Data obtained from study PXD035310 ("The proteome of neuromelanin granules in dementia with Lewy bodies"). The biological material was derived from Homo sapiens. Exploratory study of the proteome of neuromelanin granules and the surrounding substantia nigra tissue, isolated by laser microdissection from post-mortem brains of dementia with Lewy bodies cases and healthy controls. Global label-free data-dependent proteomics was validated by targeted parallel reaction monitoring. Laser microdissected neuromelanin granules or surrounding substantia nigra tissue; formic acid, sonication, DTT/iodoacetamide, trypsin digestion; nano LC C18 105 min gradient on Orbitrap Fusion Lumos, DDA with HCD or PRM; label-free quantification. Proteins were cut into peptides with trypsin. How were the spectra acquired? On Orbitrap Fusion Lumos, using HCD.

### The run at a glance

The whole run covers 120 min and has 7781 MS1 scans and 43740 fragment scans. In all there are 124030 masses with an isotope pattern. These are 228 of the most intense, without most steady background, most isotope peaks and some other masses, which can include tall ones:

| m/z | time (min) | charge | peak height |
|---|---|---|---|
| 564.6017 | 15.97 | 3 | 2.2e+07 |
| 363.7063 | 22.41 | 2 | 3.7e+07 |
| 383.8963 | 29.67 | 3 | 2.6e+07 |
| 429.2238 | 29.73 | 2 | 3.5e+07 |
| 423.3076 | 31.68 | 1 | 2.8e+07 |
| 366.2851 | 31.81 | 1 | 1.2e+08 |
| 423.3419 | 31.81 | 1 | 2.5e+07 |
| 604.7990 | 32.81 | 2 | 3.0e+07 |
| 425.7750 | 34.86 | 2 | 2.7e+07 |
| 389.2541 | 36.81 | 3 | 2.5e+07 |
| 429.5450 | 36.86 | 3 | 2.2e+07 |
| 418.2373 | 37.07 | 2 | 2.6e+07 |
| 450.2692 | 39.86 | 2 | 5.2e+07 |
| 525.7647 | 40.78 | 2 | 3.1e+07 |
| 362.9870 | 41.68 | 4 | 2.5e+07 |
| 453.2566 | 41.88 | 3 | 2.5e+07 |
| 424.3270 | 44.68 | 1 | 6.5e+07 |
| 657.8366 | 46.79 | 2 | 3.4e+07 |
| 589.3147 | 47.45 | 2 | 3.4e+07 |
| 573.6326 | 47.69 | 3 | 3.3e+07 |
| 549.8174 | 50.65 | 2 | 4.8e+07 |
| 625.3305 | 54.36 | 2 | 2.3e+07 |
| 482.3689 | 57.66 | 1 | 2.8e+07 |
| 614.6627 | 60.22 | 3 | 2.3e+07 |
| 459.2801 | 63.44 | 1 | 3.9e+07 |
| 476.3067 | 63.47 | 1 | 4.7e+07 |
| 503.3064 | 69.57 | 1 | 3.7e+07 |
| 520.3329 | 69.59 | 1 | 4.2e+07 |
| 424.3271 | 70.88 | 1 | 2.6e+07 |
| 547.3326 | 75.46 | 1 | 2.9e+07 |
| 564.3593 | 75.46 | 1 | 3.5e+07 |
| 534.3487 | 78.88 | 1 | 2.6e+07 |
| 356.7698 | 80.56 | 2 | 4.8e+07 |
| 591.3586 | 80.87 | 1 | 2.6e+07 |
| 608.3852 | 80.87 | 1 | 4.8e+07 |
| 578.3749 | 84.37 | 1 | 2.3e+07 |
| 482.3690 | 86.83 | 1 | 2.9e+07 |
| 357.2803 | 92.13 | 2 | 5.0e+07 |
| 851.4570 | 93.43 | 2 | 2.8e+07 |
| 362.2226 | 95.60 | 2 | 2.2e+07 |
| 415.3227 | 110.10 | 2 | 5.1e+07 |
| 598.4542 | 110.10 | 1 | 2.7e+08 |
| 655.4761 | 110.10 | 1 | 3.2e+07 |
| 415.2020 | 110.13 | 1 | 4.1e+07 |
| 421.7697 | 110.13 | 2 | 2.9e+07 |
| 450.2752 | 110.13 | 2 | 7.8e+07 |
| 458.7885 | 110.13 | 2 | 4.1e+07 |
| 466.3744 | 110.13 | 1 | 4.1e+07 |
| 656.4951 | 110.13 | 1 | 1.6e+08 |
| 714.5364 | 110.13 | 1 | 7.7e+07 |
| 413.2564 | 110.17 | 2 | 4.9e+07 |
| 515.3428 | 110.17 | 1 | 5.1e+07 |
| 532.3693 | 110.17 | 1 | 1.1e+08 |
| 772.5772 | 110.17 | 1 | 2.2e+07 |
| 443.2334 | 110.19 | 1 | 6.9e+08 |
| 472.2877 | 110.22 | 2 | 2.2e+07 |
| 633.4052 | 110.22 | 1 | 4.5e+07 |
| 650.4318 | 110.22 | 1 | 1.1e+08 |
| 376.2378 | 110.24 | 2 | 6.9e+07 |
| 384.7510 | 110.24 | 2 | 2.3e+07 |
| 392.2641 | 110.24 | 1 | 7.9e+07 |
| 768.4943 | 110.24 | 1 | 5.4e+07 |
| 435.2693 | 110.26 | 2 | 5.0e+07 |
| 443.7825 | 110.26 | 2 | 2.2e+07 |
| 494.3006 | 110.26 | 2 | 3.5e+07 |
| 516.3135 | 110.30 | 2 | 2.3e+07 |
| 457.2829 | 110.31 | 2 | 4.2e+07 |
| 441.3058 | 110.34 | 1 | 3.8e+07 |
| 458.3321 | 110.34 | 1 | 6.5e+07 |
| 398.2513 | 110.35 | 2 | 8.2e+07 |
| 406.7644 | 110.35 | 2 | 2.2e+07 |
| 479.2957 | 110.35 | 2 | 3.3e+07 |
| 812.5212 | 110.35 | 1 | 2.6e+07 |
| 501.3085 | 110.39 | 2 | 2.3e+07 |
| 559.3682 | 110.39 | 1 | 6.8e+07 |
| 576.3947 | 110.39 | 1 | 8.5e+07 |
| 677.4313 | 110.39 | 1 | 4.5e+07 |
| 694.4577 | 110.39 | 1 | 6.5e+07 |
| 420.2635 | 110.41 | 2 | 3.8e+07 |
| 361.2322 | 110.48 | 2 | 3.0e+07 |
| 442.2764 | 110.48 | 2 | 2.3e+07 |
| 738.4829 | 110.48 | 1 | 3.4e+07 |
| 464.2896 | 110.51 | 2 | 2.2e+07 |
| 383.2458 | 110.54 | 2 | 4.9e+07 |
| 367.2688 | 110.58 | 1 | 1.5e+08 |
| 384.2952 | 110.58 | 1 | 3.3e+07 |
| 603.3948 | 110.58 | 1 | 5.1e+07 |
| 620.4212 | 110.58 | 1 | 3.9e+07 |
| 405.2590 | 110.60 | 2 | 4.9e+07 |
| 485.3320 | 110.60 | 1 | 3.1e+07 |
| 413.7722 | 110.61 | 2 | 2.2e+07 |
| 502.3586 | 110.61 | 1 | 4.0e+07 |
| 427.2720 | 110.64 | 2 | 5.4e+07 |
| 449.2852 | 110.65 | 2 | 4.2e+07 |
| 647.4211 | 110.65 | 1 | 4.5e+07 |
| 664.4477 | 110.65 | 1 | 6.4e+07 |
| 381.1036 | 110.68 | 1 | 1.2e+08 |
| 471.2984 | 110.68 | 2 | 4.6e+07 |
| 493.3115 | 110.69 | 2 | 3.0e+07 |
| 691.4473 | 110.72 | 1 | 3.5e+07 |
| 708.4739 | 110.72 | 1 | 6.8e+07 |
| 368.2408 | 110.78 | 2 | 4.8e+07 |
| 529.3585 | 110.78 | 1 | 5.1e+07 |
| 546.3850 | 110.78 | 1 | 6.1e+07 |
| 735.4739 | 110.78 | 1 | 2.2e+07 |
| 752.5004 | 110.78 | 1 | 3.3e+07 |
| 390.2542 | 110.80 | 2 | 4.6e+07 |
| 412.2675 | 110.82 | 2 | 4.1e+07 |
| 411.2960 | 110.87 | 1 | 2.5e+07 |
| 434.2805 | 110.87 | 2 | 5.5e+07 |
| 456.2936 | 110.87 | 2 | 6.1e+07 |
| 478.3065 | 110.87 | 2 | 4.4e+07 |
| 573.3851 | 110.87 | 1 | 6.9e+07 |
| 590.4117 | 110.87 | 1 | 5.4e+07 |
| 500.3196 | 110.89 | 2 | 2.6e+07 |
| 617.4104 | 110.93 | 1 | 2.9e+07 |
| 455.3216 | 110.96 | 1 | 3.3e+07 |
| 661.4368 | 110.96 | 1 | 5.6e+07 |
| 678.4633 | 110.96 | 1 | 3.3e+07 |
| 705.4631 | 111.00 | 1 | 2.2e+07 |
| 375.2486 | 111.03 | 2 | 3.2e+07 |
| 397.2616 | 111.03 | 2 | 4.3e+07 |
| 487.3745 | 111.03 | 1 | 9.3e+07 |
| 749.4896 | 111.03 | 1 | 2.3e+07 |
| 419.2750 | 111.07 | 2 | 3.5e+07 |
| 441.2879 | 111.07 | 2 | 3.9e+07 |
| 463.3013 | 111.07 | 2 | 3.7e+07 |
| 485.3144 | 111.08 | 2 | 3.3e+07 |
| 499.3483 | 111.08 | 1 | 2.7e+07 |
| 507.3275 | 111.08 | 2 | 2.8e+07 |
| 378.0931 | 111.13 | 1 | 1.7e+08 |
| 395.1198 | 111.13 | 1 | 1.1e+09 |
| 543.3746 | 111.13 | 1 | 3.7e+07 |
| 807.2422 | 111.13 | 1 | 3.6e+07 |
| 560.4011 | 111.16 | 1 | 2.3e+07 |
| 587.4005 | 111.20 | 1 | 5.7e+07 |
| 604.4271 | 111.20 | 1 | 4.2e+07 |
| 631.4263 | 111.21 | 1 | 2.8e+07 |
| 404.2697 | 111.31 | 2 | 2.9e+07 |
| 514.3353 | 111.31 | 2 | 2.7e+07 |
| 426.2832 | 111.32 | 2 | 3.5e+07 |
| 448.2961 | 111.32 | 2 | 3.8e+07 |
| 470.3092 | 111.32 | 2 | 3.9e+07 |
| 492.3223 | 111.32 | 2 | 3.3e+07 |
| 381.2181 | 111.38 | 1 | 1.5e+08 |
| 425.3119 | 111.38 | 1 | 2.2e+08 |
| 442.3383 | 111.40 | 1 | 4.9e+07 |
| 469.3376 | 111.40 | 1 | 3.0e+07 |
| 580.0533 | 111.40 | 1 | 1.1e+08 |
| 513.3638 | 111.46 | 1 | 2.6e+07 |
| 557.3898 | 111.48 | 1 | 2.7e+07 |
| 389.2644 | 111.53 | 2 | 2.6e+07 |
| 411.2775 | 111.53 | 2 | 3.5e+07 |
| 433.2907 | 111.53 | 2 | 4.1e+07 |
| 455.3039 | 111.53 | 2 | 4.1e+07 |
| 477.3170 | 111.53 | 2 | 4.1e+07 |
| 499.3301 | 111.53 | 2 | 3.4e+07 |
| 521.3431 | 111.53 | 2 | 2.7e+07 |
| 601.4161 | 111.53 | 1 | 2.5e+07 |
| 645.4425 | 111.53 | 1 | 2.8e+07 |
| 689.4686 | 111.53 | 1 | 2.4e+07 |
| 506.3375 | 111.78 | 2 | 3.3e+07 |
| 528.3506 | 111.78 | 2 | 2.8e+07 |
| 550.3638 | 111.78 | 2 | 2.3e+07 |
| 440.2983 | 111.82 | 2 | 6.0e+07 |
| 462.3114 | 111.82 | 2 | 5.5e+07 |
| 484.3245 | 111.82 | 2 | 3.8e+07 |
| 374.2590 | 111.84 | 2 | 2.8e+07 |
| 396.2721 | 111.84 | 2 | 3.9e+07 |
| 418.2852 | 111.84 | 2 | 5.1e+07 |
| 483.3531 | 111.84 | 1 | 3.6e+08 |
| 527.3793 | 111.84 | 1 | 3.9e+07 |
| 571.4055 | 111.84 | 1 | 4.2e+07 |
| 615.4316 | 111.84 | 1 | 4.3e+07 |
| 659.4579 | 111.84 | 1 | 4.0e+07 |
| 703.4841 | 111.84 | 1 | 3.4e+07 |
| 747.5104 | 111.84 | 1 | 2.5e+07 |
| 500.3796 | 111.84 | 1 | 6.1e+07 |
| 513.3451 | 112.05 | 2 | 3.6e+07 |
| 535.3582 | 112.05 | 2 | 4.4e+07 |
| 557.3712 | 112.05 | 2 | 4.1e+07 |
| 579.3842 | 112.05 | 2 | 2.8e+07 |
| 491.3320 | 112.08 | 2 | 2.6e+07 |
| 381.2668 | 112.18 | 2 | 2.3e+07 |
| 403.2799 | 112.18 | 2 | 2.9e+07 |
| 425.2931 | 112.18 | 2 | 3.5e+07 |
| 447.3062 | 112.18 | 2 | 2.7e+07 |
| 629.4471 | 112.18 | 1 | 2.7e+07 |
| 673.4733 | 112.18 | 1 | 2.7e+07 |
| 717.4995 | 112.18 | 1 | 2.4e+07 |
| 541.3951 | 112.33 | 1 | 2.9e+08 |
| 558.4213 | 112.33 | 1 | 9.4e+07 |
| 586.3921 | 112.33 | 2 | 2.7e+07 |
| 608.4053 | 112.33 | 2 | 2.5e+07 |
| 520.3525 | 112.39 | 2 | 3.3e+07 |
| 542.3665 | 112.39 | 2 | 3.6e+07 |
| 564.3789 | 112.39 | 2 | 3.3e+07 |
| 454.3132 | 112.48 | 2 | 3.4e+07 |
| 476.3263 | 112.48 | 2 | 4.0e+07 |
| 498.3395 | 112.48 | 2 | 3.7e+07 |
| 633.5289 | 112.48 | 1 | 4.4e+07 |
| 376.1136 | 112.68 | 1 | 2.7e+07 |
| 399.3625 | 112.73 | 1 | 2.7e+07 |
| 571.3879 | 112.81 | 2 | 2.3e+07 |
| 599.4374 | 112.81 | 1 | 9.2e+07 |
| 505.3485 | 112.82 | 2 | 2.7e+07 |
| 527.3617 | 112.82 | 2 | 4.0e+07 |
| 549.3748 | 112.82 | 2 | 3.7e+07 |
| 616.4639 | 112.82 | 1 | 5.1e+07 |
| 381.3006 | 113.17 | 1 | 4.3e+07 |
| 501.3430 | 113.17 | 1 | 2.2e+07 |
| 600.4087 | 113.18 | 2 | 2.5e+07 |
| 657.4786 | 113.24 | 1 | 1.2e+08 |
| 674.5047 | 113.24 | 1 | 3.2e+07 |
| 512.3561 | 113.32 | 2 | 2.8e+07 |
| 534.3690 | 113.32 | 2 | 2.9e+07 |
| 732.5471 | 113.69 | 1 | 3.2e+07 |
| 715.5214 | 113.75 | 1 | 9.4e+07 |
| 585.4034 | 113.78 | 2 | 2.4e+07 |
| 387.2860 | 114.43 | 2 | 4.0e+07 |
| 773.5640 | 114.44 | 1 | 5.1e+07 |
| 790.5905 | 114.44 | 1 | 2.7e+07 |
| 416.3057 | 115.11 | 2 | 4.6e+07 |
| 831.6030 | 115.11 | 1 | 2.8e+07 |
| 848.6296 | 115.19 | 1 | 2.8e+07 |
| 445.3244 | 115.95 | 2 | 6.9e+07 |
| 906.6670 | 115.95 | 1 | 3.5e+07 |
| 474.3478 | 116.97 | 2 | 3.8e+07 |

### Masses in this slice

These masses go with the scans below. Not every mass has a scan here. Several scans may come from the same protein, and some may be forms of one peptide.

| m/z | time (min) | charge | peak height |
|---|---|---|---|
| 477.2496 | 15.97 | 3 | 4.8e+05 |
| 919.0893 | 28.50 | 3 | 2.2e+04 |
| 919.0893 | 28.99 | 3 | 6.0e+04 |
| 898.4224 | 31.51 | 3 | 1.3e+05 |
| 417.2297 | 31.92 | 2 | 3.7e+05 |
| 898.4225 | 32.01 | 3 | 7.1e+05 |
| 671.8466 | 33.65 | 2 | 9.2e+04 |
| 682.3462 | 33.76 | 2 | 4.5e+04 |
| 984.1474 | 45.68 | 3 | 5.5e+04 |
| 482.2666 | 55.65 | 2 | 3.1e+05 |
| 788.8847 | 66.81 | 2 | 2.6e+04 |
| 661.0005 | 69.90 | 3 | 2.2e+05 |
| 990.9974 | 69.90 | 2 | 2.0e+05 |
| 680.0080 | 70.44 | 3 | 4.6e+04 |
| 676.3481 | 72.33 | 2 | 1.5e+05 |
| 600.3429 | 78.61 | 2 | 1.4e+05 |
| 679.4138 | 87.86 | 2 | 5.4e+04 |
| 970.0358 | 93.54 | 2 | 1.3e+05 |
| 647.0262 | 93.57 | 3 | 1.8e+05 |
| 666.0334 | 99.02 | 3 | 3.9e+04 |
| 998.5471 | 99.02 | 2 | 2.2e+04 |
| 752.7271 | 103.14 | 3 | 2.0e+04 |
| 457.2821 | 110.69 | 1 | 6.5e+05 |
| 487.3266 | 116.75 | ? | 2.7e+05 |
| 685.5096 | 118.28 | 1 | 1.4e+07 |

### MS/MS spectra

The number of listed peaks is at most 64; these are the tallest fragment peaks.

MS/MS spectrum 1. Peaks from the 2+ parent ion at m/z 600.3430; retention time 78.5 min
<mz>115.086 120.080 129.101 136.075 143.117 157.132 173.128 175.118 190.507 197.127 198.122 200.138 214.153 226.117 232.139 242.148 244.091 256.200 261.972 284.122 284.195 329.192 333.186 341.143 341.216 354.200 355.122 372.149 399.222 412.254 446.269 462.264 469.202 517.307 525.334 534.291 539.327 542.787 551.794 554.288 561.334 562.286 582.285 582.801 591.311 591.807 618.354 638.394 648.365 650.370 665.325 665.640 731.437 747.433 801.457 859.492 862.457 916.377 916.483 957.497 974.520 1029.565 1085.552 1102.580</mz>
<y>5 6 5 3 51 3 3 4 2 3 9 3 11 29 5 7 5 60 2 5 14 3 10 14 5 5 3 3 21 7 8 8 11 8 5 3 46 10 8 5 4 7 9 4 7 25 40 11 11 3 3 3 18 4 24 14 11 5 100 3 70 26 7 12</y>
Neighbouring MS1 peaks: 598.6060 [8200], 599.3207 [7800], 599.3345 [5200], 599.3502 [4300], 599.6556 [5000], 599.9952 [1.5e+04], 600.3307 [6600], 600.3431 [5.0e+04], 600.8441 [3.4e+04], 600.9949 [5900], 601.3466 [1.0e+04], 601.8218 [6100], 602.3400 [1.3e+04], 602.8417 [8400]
Top hit: [Carbamidomethyl]-LLDYVPIGPR (0.85)
Identified fragments: 175.12 -> y_1 +R, 329.19 -> y_3 +GP, 539.33 -> y_5 +PI, 638.39 -> y_6 +V, 801.46 -> y_7 +Y, 916.48 -> y_8 +D, 1029.57 -> y_9 +L, 284.20 -> b_2 +[Carbamidomethyl]-LL, 399.22 -> b_3 +D, 562.29 -> b_4 +Y, 143.12 -> a_1, 256.20 -> a_2, 534.29 -> a_4, 197.13 -> VP internal, 136.08 -> Y immonium

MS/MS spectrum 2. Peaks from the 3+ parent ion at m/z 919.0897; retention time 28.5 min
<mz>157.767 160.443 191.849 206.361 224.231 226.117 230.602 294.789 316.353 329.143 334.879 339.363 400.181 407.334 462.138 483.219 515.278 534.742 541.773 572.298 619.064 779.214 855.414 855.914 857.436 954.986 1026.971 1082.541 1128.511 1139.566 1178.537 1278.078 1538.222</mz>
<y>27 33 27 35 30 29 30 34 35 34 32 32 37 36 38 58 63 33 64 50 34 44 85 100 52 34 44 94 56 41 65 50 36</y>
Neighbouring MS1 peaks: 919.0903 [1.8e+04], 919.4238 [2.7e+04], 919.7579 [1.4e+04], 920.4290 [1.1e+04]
Top hit: AEGAATEEEGTPK[Carbamidomethyl]ESEPQAAAEPAEAK (0.15); AEGAATEEEGTPKE[Carbamidomethyl]SEPQAAAEPAEAK (0.10); AEGAATEEEGTPKESE[Carbamidomethyl]PQAAAEPAEAK (0.10)
Localization is not certain.
Identified fragments under the best match: 515.28 -> y_5, 857.44 -> y_9, 1082.54 -> y_11 +PQ, 541.77 -> y_11(2+), 855.41 -> y_16(2+), 1178.54 -> y_22(2+), 1278.08 -> y_25(2+) +GAA, 329.14 -> b_4, 400.18 -> b_5 +A, 483.22 -> b_6-H2O, 226.12 -> PQ internal, 855.91 -> y_16(2+)+i

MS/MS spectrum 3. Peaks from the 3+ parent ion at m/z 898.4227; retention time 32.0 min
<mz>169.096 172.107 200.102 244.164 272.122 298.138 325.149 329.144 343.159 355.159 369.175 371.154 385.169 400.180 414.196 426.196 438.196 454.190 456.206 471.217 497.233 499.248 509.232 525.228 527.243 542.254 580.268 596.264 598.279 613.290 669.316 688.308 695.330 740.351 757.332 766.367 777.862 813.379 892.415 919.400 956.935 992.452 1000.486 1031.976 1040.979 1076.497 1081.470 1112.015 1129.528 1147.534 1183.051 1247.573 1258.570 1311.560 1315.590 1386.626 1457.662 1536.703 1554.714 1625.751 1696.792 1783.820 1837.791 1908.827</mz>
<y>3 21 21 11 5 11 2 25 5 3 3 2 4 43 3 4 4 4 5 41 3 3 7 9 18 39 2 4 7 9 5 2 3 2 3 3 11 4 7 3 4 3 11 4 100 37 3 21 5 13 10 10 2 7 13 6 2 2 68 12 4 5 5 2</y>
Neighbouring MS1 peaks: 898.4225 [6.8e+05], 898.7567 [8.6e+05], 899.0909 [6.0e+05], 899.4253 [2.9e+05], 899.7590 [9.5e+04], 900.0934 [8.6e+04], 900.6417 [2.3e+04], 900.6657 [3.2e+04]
Top hit: [Carbamidomethyl]-AAEAAAAPAESAAPAAGEEPSKEEGEPK (0.65)
Identified fragments: 244.16 -> y_2 +PK, 688.31 -> y_6, 1000.49 -> y_9 +PSK, 1129.53 -> y_10 +E, 1258.57 -> y_11 +E, 1315.59 -> y_12 +G, 1386.63 -> y_13 +A, 1457.66 -> y_14 +A, 1554.71 -> y_15 +P, 777.86 -> y_15(2+), 1625.75 -> y_16 +A, 813.38 -> y_16(2+), 1696.79 -> y_17 +A, 1783.82 -> y_18 +S, 892.42 -> y_18(2+), 956.94 -> y_19(2+) +E, 992.45 -> y_20(2+) +A, 1040.98 -> y_21(2+) +P, 1076.50 -> y_22(2+) +A, 1112.02 -> y_23(2+) +A, 1147.53 -> y_24(2+) +A, 1183.05 -> y_25(2+) +A, 1247.57 -> y_26(2+) +E, 200.10 -> b_2 +[Carbamidomethyl]-AA, 329.14 -> b_3 +E, 400.18 -> b_4 +A, 471.22 -> b_5 +A, 542.25 -> b_6 +A, 613.29 -> b_7 +A, 1536.70 -> y_15-H2O, 1031.98 -> y_21-H2O(2+), 172.11 -> a_2, 169.10 -> AP internal, 272.12 -> AEA internal, 298.14 -> PAE internal, 343.16 -> AEAA internal, 369.18 -> APAE internal, 385.17 -> PAES internal, 426.20 -> PAAGE internal, 456.21 -> PAESA internal, 527.24 -> PAESAA internal

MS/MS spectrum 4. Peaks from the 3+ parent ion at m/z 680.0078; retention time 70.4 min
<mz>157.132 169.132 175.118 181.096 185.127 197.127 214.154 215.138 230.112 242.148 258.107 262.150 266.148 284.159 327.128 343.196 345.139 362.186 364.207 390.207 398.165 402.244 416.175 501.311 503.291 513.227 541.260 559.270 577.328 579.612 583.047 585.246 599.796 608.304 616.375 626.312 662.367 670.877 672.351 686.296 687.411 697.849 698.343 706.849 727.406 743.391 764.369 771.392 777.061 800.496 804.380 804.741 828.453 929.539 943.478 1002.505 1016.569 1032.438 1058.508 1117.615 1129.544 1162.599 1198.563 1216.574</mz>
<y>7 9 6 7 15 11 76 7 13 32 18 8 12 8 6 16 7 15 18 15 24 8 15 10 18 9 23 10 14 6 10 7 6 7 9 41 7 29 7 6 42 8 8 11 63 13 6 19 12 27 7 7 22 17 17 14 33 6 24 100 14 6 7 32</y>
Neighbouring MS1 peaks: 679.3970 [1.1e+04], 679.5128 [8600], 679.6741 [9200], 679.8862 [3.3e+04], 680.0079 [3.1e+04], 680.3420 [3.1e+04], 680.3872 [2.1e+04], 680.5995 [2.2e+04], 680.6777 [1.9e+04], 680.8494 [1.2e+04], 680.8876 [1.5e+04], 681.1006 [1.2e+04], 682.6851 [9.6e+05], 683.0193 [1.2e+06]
Top hit: [Carbamidomethyl]-AESAPLPVSADDTPEVLNR (0.70)
Identified fragments: 175.12 -> y_1 +R, 402.24 -> y_3 +LN, 501.31 -> y_4 +V, 727.41 -> y_6 +PE, 364.21 -> y_6(2+), 828.45 -> y_7 +T, 943.48 -> y_8 +D, 1058.51 -> y_9 +D, 1129.54 -> y_10 +A, 1216.57 -> y_11 +S, 706.85 -> y_13(2+) +PV, 258.11 -> b_2 +[Carbamidomethyl]-AE, 345.14 -> b_3 +S, 416.18 -> b_4 +A, 513.23 -> b_5 +P, 626.31 -> b_6 +L, 1198.56 -> y_11-H2O, 697.85 -> y_13-H2O(2+), 698.34 -> y_13-NH3(2+), 327.13 -> b_3-H2O, 398.17 -> b_4-H2O, 608.30 -> b_6-H2O, 230.11 -> a_2, 266.15 -> PVS-H2O internal, 284.16 -> PVS internal, 585.25 -> PVSADD internal

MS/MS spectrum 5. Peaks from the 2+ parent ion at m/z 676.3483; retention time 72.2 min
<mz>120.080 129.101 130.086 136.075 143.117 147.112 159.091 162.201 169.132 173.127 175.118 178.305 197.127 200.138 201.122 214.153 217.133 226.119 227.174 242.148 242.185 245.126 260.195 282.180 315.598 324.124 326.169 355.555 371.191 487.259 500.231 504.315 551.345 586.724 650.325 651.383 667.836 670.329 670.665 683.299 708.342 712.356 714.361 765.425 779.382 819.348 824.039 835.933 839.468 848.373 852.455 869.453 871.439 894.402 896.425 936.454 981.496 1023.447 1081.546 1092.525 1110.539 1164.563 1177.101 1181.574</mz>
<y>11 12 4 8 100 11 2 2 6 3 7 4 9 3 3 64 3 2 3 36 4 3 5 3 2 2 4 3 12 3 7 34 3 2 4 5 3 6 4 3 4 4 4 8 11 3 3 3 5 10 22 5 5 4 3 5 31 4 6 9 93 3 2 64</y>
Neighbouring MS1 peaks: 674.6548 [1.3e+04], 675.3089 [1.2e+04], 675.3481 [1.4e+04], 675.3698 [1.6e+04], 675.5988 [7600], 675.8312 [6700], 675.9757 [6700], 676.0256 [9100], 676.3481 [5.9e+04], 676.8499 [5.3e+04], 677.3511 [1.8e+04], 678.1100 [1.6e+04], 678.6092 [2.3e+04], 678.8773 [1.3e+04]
Top hit: [Carbamidomethyl]-IAEESNFPFIK (0.80)
Identified fragments: 147.11 -> y_1 +K, 260.20 -> y_2 +I, 504.32 -> y_4 +PF, 651.38 -> y_5 +F, 765.43 -> y_6 +N, 852.46 -> y_7 +S, 981.50 -> y_8 +E, 1110.54 -> y_9 +E, 1181.57 -> y_10 +A, 242.15 -> b_2 +[Carbamidomethyl]-IA, 371.19 -> b_3 +E, 500.23 -> b_4 +E, 848.37 -> b_7 +SNF, 129.10 -> y_1-H2O, 130.09 -> y_1-NH3, 242.19 -> y_2-H2O, 1092.53 -> y_9-H2O, 683.30 -> b_6-H2O, 143.12 -> a_1, 214.15 -> a_2, 667.84 -> prec-NH3(2+), 217.13 -> FP-CO internal, 245.13 -> FP internal, 120.08 -> F immonium

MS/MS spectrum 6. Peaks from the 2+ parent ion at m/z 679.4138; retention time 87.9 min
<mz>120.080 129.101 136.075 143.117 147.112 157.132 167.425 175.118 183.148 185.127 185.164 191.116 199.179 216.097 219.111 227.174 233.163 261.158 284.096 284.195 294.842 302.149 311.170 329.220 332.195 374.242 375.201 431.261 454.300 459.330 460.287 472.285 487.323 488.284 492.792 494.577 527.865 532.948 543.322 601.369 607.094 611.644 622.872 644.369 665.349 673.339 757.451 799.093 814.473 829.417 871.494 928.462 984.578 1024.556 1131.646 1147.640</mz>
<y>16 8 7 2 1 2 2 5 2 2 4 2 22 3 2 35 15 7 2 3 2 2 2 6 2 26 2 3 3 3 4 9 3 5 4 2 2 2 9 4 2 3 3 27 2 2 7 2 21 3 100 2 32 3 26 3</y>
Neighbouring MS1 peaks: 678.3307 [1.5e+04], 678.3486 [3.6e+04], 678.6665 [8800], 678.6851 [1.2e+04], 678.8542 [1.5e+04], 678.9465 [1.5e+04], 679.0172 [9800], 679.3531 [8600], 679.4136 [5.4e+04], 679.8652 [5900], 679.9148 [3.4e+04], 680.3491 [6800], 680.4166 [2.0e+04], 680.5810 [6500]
Top hit: ILFIGGITAPTVR (0.99)
Identified fragments: 175.12 -> y_1 +R, 472.29 -> y_4 +PTV, 543.32 -> y_5 +A, 644.37 -> y_6 +T, 757.45 -> y_7 +I, 814.47 -> y_8 +G, 871.49 -> y_9 +G, 984.58 -> y_10 +I, 492.79 -> y_10(2+), 1131.65 -> y_11 +F, 622.87 -> y_12(2+) +L, 227.17 -> b_2 +IL, 374.24 -> b_3 +F, 487.32 -> b_4 +I, 601.37 -> b_6 +GG, 199.18 -> a_2, 459.33 -> a_4, 233.16 -> LF-CO internal, 261.16 -> LF internal, 375.20 -> FIGG internal, 431.26 -> LFIG internal, 120.08 -> F immonium

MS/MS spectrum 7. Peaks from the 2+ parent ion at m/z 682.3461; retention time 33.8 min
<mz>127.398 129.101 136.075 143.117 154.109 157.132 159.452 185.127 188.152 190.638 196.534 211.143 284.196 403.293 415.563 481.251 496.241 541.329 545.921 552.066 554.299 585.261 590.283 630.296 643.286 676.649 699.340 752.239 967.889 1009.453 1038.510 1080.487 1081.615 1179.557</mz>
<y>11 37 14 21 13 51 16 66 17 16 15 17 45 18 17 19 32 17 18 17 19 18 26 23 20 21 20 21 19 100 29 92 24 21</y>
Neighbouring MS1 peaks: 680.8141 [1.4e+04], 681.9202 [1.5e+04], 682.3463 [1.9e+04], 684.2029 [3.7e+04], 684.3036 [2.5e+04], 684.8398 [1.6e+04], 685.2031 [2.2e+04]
Top hit: AIVAGDQNVE[Carbamidomethyl]YK (0.35)
Identified fragments: 496.24 -> y_3 +E[Carbamidomethyl]YK, 1009.45 -> y_8, 1080.49 -> y_9 +A, 1179.56 -> y_10 +V, 590.28 -> y_10(2+), 185.13 -> b_2 +AI, 284.20 -> b_3 +V, 129.10 -> y_1-H2O, 157.13 -> a_2, 136.08 -> Y immonium

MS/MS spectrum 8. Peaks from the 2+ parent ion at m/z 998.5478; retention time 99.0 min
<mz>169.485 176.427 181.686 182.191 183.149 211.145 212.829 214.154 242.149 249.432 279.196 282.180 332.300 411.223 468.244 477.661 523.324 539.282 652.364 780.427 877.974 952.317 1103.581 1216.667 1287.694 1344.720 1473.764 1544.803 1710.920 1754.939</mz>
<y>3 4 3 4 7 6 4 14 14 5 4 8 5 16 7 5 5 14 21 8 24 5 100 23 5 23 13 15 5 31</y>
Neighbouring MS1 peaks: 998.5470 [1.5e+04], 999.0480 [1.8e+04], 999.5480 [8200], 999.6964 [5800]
Top hit: [Carbamidomethyl]-IAPLAEGALPYNLAELQR (0.35)
Identified fragments: 1103.58 -> y_9, 1216.67 -> y_10 +L, 1287.69 -> y_11 +A, 1344.72 -> y_12 +G, 1473.76 -> y_13 +E, 1544.80 -> y_14 +A, 1754.94 -> y_16 +PL, 877.97 -> y_16(2+), 242.15 -> b_2 +[Carbamidomethyl]-IA, 523.32 -> b_5 +PLA, 652.36 -> b_6 +E, 780.43 -> b_8 +GA, 214.15 -> a_2, 183.15 -> PL-CO internal, 211.15 -> PL internal, 282.18 -> APL internal, 411.22 -> PLAE internal, 468.24 -> PLAEG internal, 539.28 -> PLAEGA internal

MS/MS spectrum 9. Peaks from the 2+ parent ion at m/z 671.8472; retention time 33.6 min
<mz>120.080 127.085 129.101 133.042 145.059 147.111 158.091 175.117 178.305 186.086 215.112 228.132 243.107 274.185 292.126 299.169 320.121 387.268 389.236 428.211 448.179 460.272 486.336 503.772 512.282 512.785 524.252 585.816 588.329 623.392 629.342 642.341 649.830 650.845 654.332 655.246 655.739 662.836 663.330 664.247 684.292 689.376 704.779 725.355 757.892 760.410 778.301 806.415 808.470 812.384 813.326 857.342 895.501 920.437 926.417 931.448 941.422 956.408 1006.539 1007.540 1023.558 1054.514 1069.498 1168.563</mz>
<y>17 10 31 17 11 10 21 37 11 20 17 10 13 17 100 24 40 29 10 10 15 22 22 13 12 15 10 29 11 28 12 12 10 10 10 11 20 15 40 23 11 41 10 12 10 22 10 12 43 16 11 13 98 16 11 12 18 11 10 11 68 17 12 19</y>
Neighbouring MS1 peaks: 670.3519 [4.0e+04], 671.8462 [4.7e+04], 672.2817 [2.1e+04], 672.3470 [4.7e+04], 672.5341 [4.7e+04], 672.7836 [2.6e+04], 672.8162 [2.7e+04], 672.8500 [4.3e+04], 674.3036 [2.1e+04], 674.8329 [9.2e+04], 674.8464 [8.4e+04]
Top hit: [Carbamidomethyl]-DFQSGQHVIVR (0.70); D[Carbamidomethyl]FQSGQHVIVR (0.20)
Localization is not certain.
Identified fragments under the best match: 175.12 -> y_1 +R, 274.19 -> y_2 +V, 387.27 -> y_3 +I, 486.34 -> y_4 +V, 623.39 -> y_5 +H, 808.47 -> y_7 +GQ, 895.50 -> y_8 +S, 1023.56 -> y_9 +Q, 512.28 -> y_9(2+), 585.82 -> y_10(2+) +F, 320.12 -> b_2 +[Carbamidomethyl]-DF, 448.18 -> b_3 +Q, 857.34 -> b_7, 956.41 -> b_8 +V, 1069.50 -> b_9 +I, 1168.56 -> b_10 +V, 158.09 -> y_1-NH3, 1006.54 -> y_9-NH3, 503.77 -> y_9-NH3(2+), 145.06 -> a_1, 292.13 -> a_2, 662.84 -> prec-H2O(2+), 663.33 -> prec-NH3(2+), 186.09 -> GQ internal, 120.08 -> F immonium, 512.79 -> y_9(2+)+i, 1007.54 -> y_9-NH3+i

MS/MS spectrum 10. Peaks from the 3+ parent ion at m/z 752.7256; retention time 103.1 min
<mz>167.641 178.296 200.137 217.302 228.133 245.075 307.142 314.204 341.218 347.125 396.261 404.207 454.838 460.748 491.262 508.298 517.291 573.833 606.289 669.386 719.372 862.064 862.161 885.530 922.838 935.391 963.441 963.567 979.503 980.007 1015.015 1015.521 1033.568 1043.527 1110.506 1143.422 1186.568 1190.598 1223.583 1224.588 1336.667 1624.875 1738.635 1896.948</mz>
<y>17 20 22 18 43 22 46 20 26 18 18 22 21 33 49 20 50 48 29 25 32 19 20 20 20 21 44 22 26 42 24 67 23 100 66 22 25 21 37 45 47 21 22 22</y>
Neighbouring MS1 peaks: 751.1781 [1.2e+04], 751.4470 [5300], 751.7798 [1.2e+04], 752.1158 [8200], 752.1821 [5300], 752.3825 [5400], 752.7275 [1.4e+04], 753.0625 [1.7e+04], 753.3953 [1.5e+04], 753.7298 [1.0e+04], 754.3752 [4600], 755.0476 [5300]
Top hit: [Carbamidomethyl]-LGANSGLHIIIFDEIDAIC[Carbamidomethyl]K (0.75)
Identified fragments: 307.14 -> y_2 +C[Carbamidomethyl]K, 491.26 -> y_4 +AI, 606.29 -> y_5 +D, 719.37 -> y_6 +I, 963.44 -> y_8 +DE, 1110.51 -> y_9 +F, 1223.58 -> y_10 +I, 1336.67 -> y_11 +I, 979.50 -> y_17(2+), 1015.02 -> y_18(2+) +A, 1043.53 -> y_19(2+) +G, 228.13 -> b_2 +[Carbamidomethyl]-LG, 404.21 -> b_8(2+), 460.75 -> b_9(2+) +I, 1033.57 -> b_10 +I, 517.29 -> b_10(2+), 573.83 -> b_11(2+) +I, 200.14 -> a_2, 245.08 -> DE internal, 980.01 -> y_17(2+)+i, 1224.59 -> y_10+i

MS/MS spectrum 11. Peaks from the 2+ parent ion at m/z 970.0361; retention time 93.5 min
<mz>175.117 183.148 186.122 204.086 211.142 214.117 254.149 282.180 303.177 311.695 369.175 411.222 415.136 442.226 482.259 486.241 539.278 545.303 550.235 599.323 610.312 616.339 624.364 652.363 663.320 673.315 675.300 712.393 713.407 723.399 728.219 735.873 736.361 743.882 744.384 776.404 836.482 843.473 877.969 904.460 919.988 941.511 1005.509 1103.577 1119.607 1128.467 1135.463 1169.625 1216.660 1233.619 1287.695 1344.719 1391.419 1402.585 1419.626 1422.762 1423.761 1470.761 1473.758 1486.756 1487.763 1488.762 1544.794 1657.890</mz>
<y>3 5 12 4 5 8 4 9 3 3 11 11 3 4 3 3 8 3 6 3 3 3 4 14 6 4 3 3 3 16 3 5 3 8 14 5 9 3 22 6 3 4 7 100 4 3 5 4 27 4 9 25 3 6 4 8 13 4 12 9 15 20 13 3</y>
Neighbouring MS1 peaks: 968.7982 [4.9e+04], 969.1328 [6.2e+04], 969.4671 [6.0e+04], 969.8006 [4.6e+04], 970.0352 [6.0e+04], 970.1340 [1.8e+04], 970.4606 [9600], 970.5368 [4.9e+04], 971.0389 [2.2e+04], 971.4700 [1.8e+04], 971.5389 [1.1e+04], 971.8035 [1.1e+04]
Top hit: IAPLAEGALPYNLAELQR (0.99)
Identified fragments: 175.12 -> y_1 +R, 303.18 -> y_2 +Q, 545.30 -> y_4 +EL, 616.34 -> y_5 +A, 1103.58 -> y_9, 1216.66 -> y_10 +L, 1287.70 -> y_11 +A, 1344.72 -> y_12 +G, 1473.76 -> y_13 +E, 1544.79 -> y_14 +A, 1657.89 -> y_15 +L, 877.97 -> y_16(2+) +P, 282.18 -> b_3 +IAP, 652.36 -> b_7, 723.40 -> b_8 +A, 836.48 -> b_9 +L, 712.39 -> y_6-NH3, 624.36 -> a_7, 183.15 -> PL-CO internal, 211.14 -> PL internal, 411.22 -> PLAE internal, 442.23 -> AELQ internal, 539.28 -> PLAEGA internal

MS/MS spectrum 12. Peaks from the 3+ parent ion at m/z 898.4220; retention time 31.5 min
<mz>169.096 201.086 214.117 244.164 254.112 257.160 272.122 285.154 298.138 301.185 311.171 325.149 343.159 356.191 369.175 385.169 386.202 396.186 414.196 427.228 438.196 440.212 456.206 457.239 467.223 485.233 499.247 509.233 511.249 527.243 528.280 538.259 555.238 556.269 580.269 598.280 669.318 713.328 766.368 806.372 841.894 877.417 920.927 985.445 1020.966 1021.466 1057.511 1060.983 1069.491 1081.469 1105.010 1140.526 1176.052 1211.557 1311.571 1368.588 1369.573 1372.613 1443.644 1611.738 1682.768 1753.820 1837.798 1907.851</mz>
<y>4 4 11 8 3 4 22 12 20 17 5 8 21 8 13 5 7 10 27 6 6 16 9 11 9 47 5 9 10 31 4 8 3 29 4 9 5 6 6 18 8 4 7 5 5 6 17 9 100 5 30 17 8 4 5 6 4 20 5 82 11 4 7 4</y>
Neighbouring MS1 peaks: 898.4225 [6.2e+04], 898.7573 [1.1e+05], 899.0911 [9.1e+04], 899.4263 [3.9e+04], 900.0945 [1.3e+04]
Top hit: AAEAAAAPAESAAPAAGEEPSKEEGE[Carbamidomethyl]PK (0.25); AAEAAAAPAESAAPAAGEEPSKEE[Carbamidomethyl]GEPK (0.25); AAEAAAAPAESAAPAAGEEPSKEEGEPK[Carbamidomethyl] (0.10); AAEAAAAPAESAAPAAGEEPSK[Carbamidomethyl]EEGEPK (0.05)
Localization is not certain.
Identified fragments under the best match: 244.16 -> y_2 +PK, 1057.51 -> y_9, 1372.61 -> y_12 +GEE, 1443.64 -> y_13 +A, 1611.74 -> y_15 +PA, 806.37 -> y_15(2+), 1682.77 -> y_16 +A, 841.89 -> y_16(2+), 1753.82 -> y_17 +A, 877.42 -> y_17(2+), 920.93 -> y_18(2+) +S, 985.45 -> y_19(2+) +E, 1020.97 -> y_20(2+) +A, 1069.49 -> y_21(2+) +P, 1105.01 -> y_22(2+) +A, 1140.53 -> y_23(2+) +A, 1176.05 -> y_24(2+) +A, 1211.56 -> y_25(2+) +A, 272.12 -> b_3 +AAE, 343.16 -> b_4 +A, 414.20 -> b_5 +A, 485.23 -> b_6 +A, 556.27 -> b_7 +A, 598.28 -> y_5-H2O, 713.33 -> y_13-H2O(2+), 1060.98 -> y_21-NH3(2+), 254.11 -> b_3-H2O, 325.15 -> b_4-H2O, 396.19 -> b_5-H2O, 467.22 -> b_6-H2O, 538.26 -> b_7-H2O, 386.20 -> a_5, 457.24 -> a_6, 169.10 -> AP internal, 201.09 -> AE internal, 214.12 -> AAA internal, 285.15 -> AAAA internal, 298.14 -> PAE internal, 311.17 -> AAAP internal, 369.18 -> APAE internal, 385.17 -> PAES internal, 456.21 -> PAESA internal, 527.24 -> PAESAA internal, 555.24 -> PAAGEE internal, 1021.47 -> y_20(2+)+i

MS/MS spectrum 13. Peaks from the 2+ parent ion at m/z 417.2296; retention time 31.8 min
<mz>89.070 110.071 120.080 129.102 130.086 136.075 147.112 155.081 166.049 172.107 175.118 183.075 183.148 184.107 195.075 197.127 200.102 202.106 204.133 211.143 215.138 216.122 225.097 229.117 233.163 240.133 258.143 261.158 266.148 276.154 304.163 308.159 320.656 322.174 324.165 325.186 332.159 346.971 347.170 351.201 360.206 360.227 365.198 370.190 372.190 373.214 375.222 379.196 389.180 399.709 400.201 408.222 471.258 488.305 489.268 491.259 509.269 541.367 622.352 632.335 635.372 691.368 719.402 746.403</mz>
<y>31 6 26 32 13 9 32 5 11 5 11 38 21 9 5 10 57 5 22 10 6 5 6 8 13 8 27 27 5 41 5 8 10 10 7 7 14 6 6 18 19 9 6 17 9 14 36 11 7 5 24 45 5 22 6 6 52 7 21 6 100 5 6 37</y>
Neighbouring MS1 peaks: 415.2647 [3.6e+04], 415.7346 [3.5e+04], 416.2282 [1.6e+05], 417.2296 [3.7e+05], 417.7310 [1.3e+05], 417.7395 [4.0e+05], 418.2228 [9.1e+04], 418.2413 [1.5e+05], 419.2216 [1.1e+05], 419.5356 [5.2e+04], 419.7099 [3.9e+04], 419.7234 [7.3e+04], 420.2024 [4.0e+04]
Top hit: NPITGFGK (0.99)
Identified fragments: 147.11 -> y_1 +K, 204.13 -> y_2 +G, 351.20 -> y_3 +F, 408.22 -> y_4 +G, 509.27 -> y_5 +T, 622.35 -> y_6 +I, 719.40 -> y_7 +P, 360.21 -> y_7(2+), 325.19 -> b_3 +NPI, 129.10 -> y_1-H2O, 130.09 -> y_1-NH3, 491.26 -> y_5-H2O, 195.08 -> b_2-NH3, 308.16 -> b_3-NH3, 184.11 -> a_2, 120.08 -> F immonium
Likely co-fragmented peptide: AQFLVEK [z=2] - 200.10 -> b_2, 276.15 -> y_2, 347.17 -> b_3, 375.22 -> y_3, 488.31 -> y_4, 635.37 -> y_5

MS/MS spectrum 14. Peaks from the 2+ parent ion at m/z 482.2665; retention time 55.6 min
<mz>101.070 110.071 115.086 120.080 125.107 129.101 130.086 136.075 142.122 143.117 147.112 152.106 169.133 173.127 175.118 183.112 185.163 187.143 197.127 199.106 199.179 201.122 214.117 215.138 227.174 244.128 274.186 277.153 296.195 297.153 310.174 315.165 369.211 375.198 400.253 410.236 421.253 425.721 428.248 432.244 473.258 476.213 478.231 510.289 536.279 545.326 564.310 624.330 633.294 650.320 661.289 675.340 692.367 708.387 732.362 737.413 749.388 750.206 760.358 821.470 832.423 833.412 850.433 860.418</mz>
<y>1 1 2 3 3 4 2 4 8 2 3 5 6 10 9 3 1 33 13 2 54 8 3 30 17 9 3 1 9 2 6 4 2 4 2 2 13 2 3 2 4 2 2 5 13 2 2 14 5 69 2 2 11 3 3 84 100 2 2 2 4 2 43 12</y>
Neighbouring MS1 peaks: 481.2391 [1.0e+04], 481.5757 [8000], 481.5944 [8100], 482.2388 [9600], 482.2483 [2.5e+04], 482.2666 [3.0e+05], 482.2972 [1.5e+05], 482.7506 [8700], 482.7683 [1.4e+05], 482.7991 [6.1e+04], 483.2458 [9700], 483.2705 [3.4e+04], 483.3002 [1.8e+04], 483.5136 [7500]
Top hit: LTVNDFVR (0.99)
Identified fragments: 175.12 -> y_1 +R, 274.19 -> y_2 +V, 421.25 -> y_3 +F, 536.28 -> y_4 +D, 650.32 -> y_5 +N, 749.39 -> y_6 +V, 375.20 -> y_6(2+), 850.43 -> y_7 +T, 425.72 -> y_7(2+), 215.14 -> b_2 +LT, 428.25 -> b_4 +VN, 633.29 -> y_5-NH3, 732.36 -> y_6-NH3, 832.42 -> y_7-H2O, 833.41 -> y_7-NH3, 197.13 -> b_2-H2O, 296.20 -> b_3-H2O, 410.24 -> b_4-H2O, 187.14 -> a_2, 400.25 -> a_4, 473.26 -> prec-H2O(2+), 173.13 -> TV-CO internal, 183.11 -> TV-H2O internal, 201.12 -> TV internal, 214.12 -> VN internal, 297.15 -> TVN-H2O internal, 315.17 -> TVN internal, 476.21 -> VNDF internal, 120.08 -> F immonium

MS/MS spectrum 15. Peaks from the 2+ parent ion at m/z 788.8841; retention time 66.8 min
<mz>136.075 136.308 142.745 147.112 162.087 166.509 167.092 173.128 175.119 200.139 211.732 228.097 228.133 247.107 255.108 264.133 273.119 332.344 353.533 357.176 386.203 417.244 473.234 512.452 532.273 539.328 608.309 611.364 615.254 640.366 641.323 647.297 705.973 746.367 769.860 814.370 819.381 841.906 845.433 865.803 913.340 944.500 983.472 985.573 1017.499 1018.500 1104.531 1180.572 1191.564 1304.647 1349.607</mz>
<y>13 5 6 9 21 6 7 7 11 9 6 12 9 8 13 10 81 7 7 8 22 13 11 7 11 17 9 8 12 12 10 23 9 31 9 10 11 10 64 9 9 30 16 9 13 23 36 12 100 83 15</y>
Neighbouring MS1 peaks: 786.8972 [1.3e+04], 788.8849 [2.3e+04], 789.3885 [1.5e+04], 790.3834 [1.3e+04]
Top hit: [Carbamidomethyl]-SQLSC[Carbamidomethyl]VVVDDIER (0.70)
Identified fragments: 175.12 -> y_1 +R, 417.24 -> y_3 +IE, 532.27 -> y_4 +D, 647.30 -> y_5 +D, 746.37 -> y_6 +V, 845.43 -> y_7 +V, 944.50 -> y_8 +V, 1104.53 -> y_9 +C[Carbamidomethyl], 1191.56 -> y_10 +S, 1304.65 -> y_11 +L, 273.12 -> b_2 +[Carbamidomethyl]-SQ, 386.20 -> b_3 +L, 473.23 -> b_4 +S, 255.11 -> b_2-H2O, 615.25 -> b_5-H2O, 814.37 -> b_7-NH3

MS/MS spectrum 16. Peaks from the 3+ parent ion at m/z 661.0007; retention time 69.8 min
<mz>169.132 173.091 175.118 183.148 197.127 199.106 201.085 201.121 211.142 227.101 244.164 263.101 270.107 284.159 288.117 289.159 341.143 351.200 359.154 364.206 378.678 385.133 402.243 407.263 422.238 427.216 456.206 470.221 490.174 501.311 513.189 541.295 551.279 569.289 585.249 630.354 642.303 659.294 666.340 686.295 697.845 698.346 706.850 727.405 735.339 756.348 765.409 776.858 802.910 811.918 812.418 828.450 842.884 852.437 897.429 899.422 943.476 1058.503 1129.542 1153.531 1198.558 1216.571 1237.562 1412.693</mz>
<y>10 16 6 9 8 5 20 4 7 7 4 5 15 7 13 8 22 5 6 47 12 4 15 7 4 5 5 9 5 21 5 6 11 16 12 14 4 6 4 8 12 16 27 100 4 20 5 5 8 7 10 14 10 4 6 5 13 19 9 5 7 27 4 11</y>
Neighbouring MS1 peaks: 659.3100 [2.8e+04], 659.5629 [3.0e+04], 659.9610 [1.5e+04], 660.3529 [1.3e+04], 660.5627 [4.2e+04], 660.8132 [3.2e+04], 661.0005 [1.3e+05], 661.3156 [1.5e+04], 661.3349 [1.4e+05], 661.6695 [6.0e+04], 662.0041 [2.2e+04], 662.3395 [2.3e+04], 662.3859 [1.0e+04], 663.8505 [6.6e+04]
Top hit: AESAPLPVSADDTPEVLNR (0.99)
Identified fragments: 175.12 -> y_1 +R, 289.16 -> y_2 +N, 402.24 -> y_3 +L, 501.31 -> y_4 +V, 630.35 -> y_5 +E, 727.41 -> y_6 +P, 364.21 -> y_6(2+), 828.45 -> y_7 +T, 943.48 -> y_8 +D, 1058.50 -> y_9 +D, 1129.54 -> y_10 +A, 1216.57 -> y_11 +S, 1412.69 -> y_13 +PV, 706.85 -> y_13(2+), 811.92 -> y_15(2+) +PL, 201.09 -> b_2 +AE, 288.12 -> b_3 +S, 359.15 -> b_4 +A, 456.21 -> b_5 +P, 569.29 -> b_6 +L, 666.34 -> b_7 +P, 765.41 -> b_8 +V, 852.44 -> b_9 +S, 1153.53 -> b_12 +ADD, 1198.56 -> y_11-H2O, 697.85 -> y_13-H2O(2+), 802.91 -> y_15-H2O(2+), 270.11 -> b_3-H2O, 341.14 -> b_4-H2O, 551.28 -> b_6-H2O, 173.09 -> a_2, 541.30 -> a_6, 169.13 -> PV-CO internal, 183.15 -> PL-CO internal, 197.13 -> PV internal, 199.11 -> TP internal, 211.14 -> PL internal, 227.10 -> PE internal, 284.16 -> PVS internal, 407.26 -> PLPV internal, 427.22 -> TPEV internal, 470.22 -> PVSAD internal, 585.25 -> PVSADD internal, 698.35 -> y_13-H2O(2+)+i, 812.42 -> y_15(2+)+i

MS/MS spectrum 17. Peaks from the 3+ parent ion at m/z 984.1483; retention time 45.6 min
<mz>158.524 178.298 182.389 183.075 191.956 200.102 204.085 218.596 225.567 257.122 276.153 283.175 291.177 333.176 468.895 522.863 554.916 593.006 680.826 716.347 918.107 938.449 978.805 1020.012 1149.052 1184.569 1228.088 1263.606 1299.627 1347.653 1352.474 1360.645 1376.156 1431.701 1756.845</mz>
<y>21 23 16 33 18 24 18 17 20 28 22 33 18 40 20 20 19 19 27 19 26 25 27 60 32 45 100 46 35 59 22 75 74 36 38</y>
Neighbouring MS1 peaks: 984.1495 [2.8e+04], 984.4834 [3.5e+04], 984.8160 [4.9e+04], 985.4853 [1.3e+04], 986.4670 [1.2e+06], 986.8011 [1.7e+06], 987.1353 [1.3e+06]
Top hit: AQGPAASAEEPK[Carboxymethyl]PVEAPAANSDQTVTVKE (0.30)
Identified fragments: 276.15 -> y_2 +KE, 1020.01 -> y_19(2+), 1149.05 -> y_21(2+) +EE, 1184.57 -> y_22(2+) +A, 1228.09 -> y_23(2+) +S, 1263.61 -> y_24(2+) +A, 1347.65 -> y_26(2+) +PA, 1376.16 -> y_27(2+) +G, 200.10 -> b_2 +AQ, 257.12 -> b_3 +G, 183.08 -> b_2-NH3

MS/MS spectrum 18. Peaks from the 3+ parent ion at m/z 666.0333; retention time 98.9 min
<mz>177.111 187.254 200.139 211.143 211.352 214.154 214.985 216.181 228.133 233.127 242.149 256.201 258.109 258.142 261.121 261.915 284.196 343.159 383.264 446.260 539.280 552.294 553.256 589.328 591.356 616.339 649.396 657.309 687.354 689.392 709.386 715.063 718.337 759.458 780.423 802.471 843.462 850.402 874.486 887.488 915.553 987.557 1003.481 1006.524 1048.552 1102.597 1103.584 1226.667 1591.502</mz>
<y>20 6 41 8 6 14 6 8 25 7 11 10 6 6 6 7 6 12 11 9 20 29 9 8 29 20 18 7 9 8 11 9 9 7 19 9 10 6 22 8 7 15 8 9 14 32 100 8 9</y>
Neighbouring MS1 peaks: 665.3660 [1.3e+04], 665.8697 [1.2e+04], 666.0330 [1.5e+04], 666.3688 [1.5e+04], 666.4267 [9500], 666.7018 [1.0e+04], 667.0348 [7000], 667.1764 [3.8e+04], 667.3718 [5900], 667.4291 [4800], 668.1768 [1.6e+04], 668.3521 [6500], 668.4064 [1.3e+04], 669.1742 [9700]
Top hit: [Carbamidomethyl]-IAPLAEGALPYNLAELQR (0.35)
Identified fragments: 616.34 -> y_5, 843.46 -> y_7 +NL, 1006.52 -> y_8 +Y, 1103.58 -> y_9 +P, 552.29 -> y_9(2+), 242.15 -> b_2 +[Carbamidomethyl]-IA, 709.39 -> b_7, 780.42 -> b_8 +A, 214.15 -> a_2, 258.11 -> AEG internal, 539.28 -> PLAEGA internal

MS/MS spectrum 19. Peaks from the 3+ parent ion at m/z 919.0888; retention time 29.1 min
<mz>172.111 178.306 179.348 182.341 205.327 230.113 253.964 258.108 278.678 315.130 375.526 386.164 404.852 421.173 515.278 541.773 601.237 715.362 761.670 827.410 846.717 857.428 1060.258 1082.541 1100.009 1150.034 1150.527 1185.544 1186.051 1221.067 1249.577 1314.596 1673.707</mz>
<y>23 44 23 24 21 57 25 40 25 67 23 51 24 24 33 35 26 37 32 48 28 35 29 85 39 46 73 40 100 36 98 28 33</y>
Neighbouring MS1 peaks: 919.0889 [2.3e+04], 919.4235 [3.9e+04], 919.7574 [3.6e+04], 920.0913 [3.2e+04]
Top hit: [Carbamidomethyl]-AEGAATEEEGTPKESEPQAAAEPAEAK (0.30); AE[Carbamidomethyl]GAATEEEGTPKESEPQAAAEPAEAK (0.05)
Localization is not certain.
Identified fragments under the best match: 515.28 -> y_5, 715.36 -> y_7 +AE, 857.43 -> y_9 +AA, 1082.54 -> y_11 +PQ, 541.77 -> y_11(2+), 1150.03 -> y_22(2+), 1185.54 -> y_23(2+) +A, 1221.07 -> y_24(2+) +A, 1249.58 -> y_25(2+) +G, 258.11 -> b_2 +[Carbamidomethyl]-AE, 315.13 -> b_3 +G, 386.16 -> b_4 +A, 1673.71 -> b_16, 230.11 -> a_2, 1150.53 -> y_22(2+)+i, 1186.05 -> y_23(2+)+i

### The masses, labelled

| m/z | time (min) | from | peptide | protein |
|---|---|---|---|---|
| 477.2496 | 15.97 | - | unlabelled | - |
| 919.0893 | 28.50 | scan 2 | AEGAATEEEGTPK[Carbamidomethyl]ESEPQAAAEPAEAK (only a guess) | BASP1, if the peptide is right |
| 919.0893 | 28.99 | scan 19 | [Carbamidomethyl]-AEGAATEEEGTPKESEPQAAAEPAEAK (only a guess) | BASP1, if the peptide is right |
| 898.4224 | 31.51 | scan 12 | AAEAAAAPAESAAPAAGEEPSKEEGE[Carbamidomethyl]PK (only a guess) | BASP1, if the peptide is right |
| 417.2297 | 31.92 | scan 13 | NPITGFGK | a variant or close relative of FHL1 |
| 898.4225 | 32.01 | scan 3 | [Carbamidomethyl]-AAEAAAAPAESAAPAAGEEPSKEEGEPK (uncertain) | BASP1, if the peptide is right |
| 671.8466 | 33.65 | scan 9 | [Carbamidomethyl]-DFQSGQHVIVR (site uncertain) | NSF |
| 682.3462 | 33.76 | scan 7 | AIVAGDQNVE[Carbamidomethyl]YK (only a guess) | FHL1, if the peptide is right |
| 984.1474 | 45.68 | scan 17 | AQGPAASAEEPK[Carboxymethyl]PVEAPAANSDQTVTVKE (only a guess) | BASP1, if the peptide is right |
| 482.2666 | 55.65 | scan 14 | LTVNDFVR | SLC25A12 (or a close relative) |
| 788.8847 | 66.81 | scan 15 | [Carbamidomethyl]-SQLSC[Carbamidomethyl]VVVDDIER (uncertain) | NSF, if the peptide is right |
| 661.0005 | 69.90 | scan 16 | AESAPLPVSADDTPEVLNR | CDS2 |
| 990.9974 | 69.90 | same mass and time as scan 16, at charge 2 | AESAPLPVSADDTPEVLNR | CDS2 |
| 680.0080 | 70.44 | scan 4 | [Carbamidomethyl]-AESAPLPVSADDTPEVLNR (uncertain) | CDS2, if the peptide is right |
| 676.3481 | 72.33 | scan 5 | [Carbamidomethyl]-IAEESNFPFIK (uncertain) | NSF, if the peptide is right |
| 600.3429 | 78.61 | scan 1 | [Carbamidomethyl]-LLDYVPIGPR | NSF |
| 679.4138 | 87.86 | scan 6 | ILFIGGITAPTVR | PTDSS1 |
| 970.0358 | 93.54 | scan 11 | IAPLAEGALPYNLAELQR | SLC25A12 |
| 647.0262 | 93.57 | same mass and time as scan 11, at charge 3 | IAPLAEGALPYNLAELQR | SLC25A12 |
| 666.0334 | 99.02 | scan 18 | [Carbamidomethyl]-IAPLAEGALPYNLAELQR (only a guess) | SLC25A12, if the peptide is right |
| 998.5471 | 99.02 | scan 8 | [Carbamidomethyl]-IAPLAEGALPYNLAELQR (only a guess) | SLC25A12, if the peptide is right |
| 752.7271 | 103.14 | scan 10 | [Carbamidomethyl]-LGANSGLHIIIFDEIDAIC[Carbamidomethyl]K (uncertain) | NSF, if the peptide is right |
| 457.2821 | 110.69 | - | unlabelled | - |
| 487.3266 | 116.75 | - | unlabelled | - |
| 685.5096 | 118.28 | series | likely an ethoxylated polymer, one of a series with steps of C2H4O | - |

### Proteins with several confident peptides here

- Scans 1 and 9: 2 peptides of Vesicle-fusing ATPase (NSF, P46459). These scans cover residues 28-38 and 608-617 of its 744 residues. Scans 5, 10 and 15 may belong here too.
- Scans 11 and 14: 2 peptides of Electrogenic aspartate/glutamate antiporter SLC25A12, mitochondrial (SLC25A12, O75746). These scans cover residues 292-309 and 407-414 of its 678 residues. 1 of the peptides could also come from a close relative. Scans 8 and 18 may belong here too.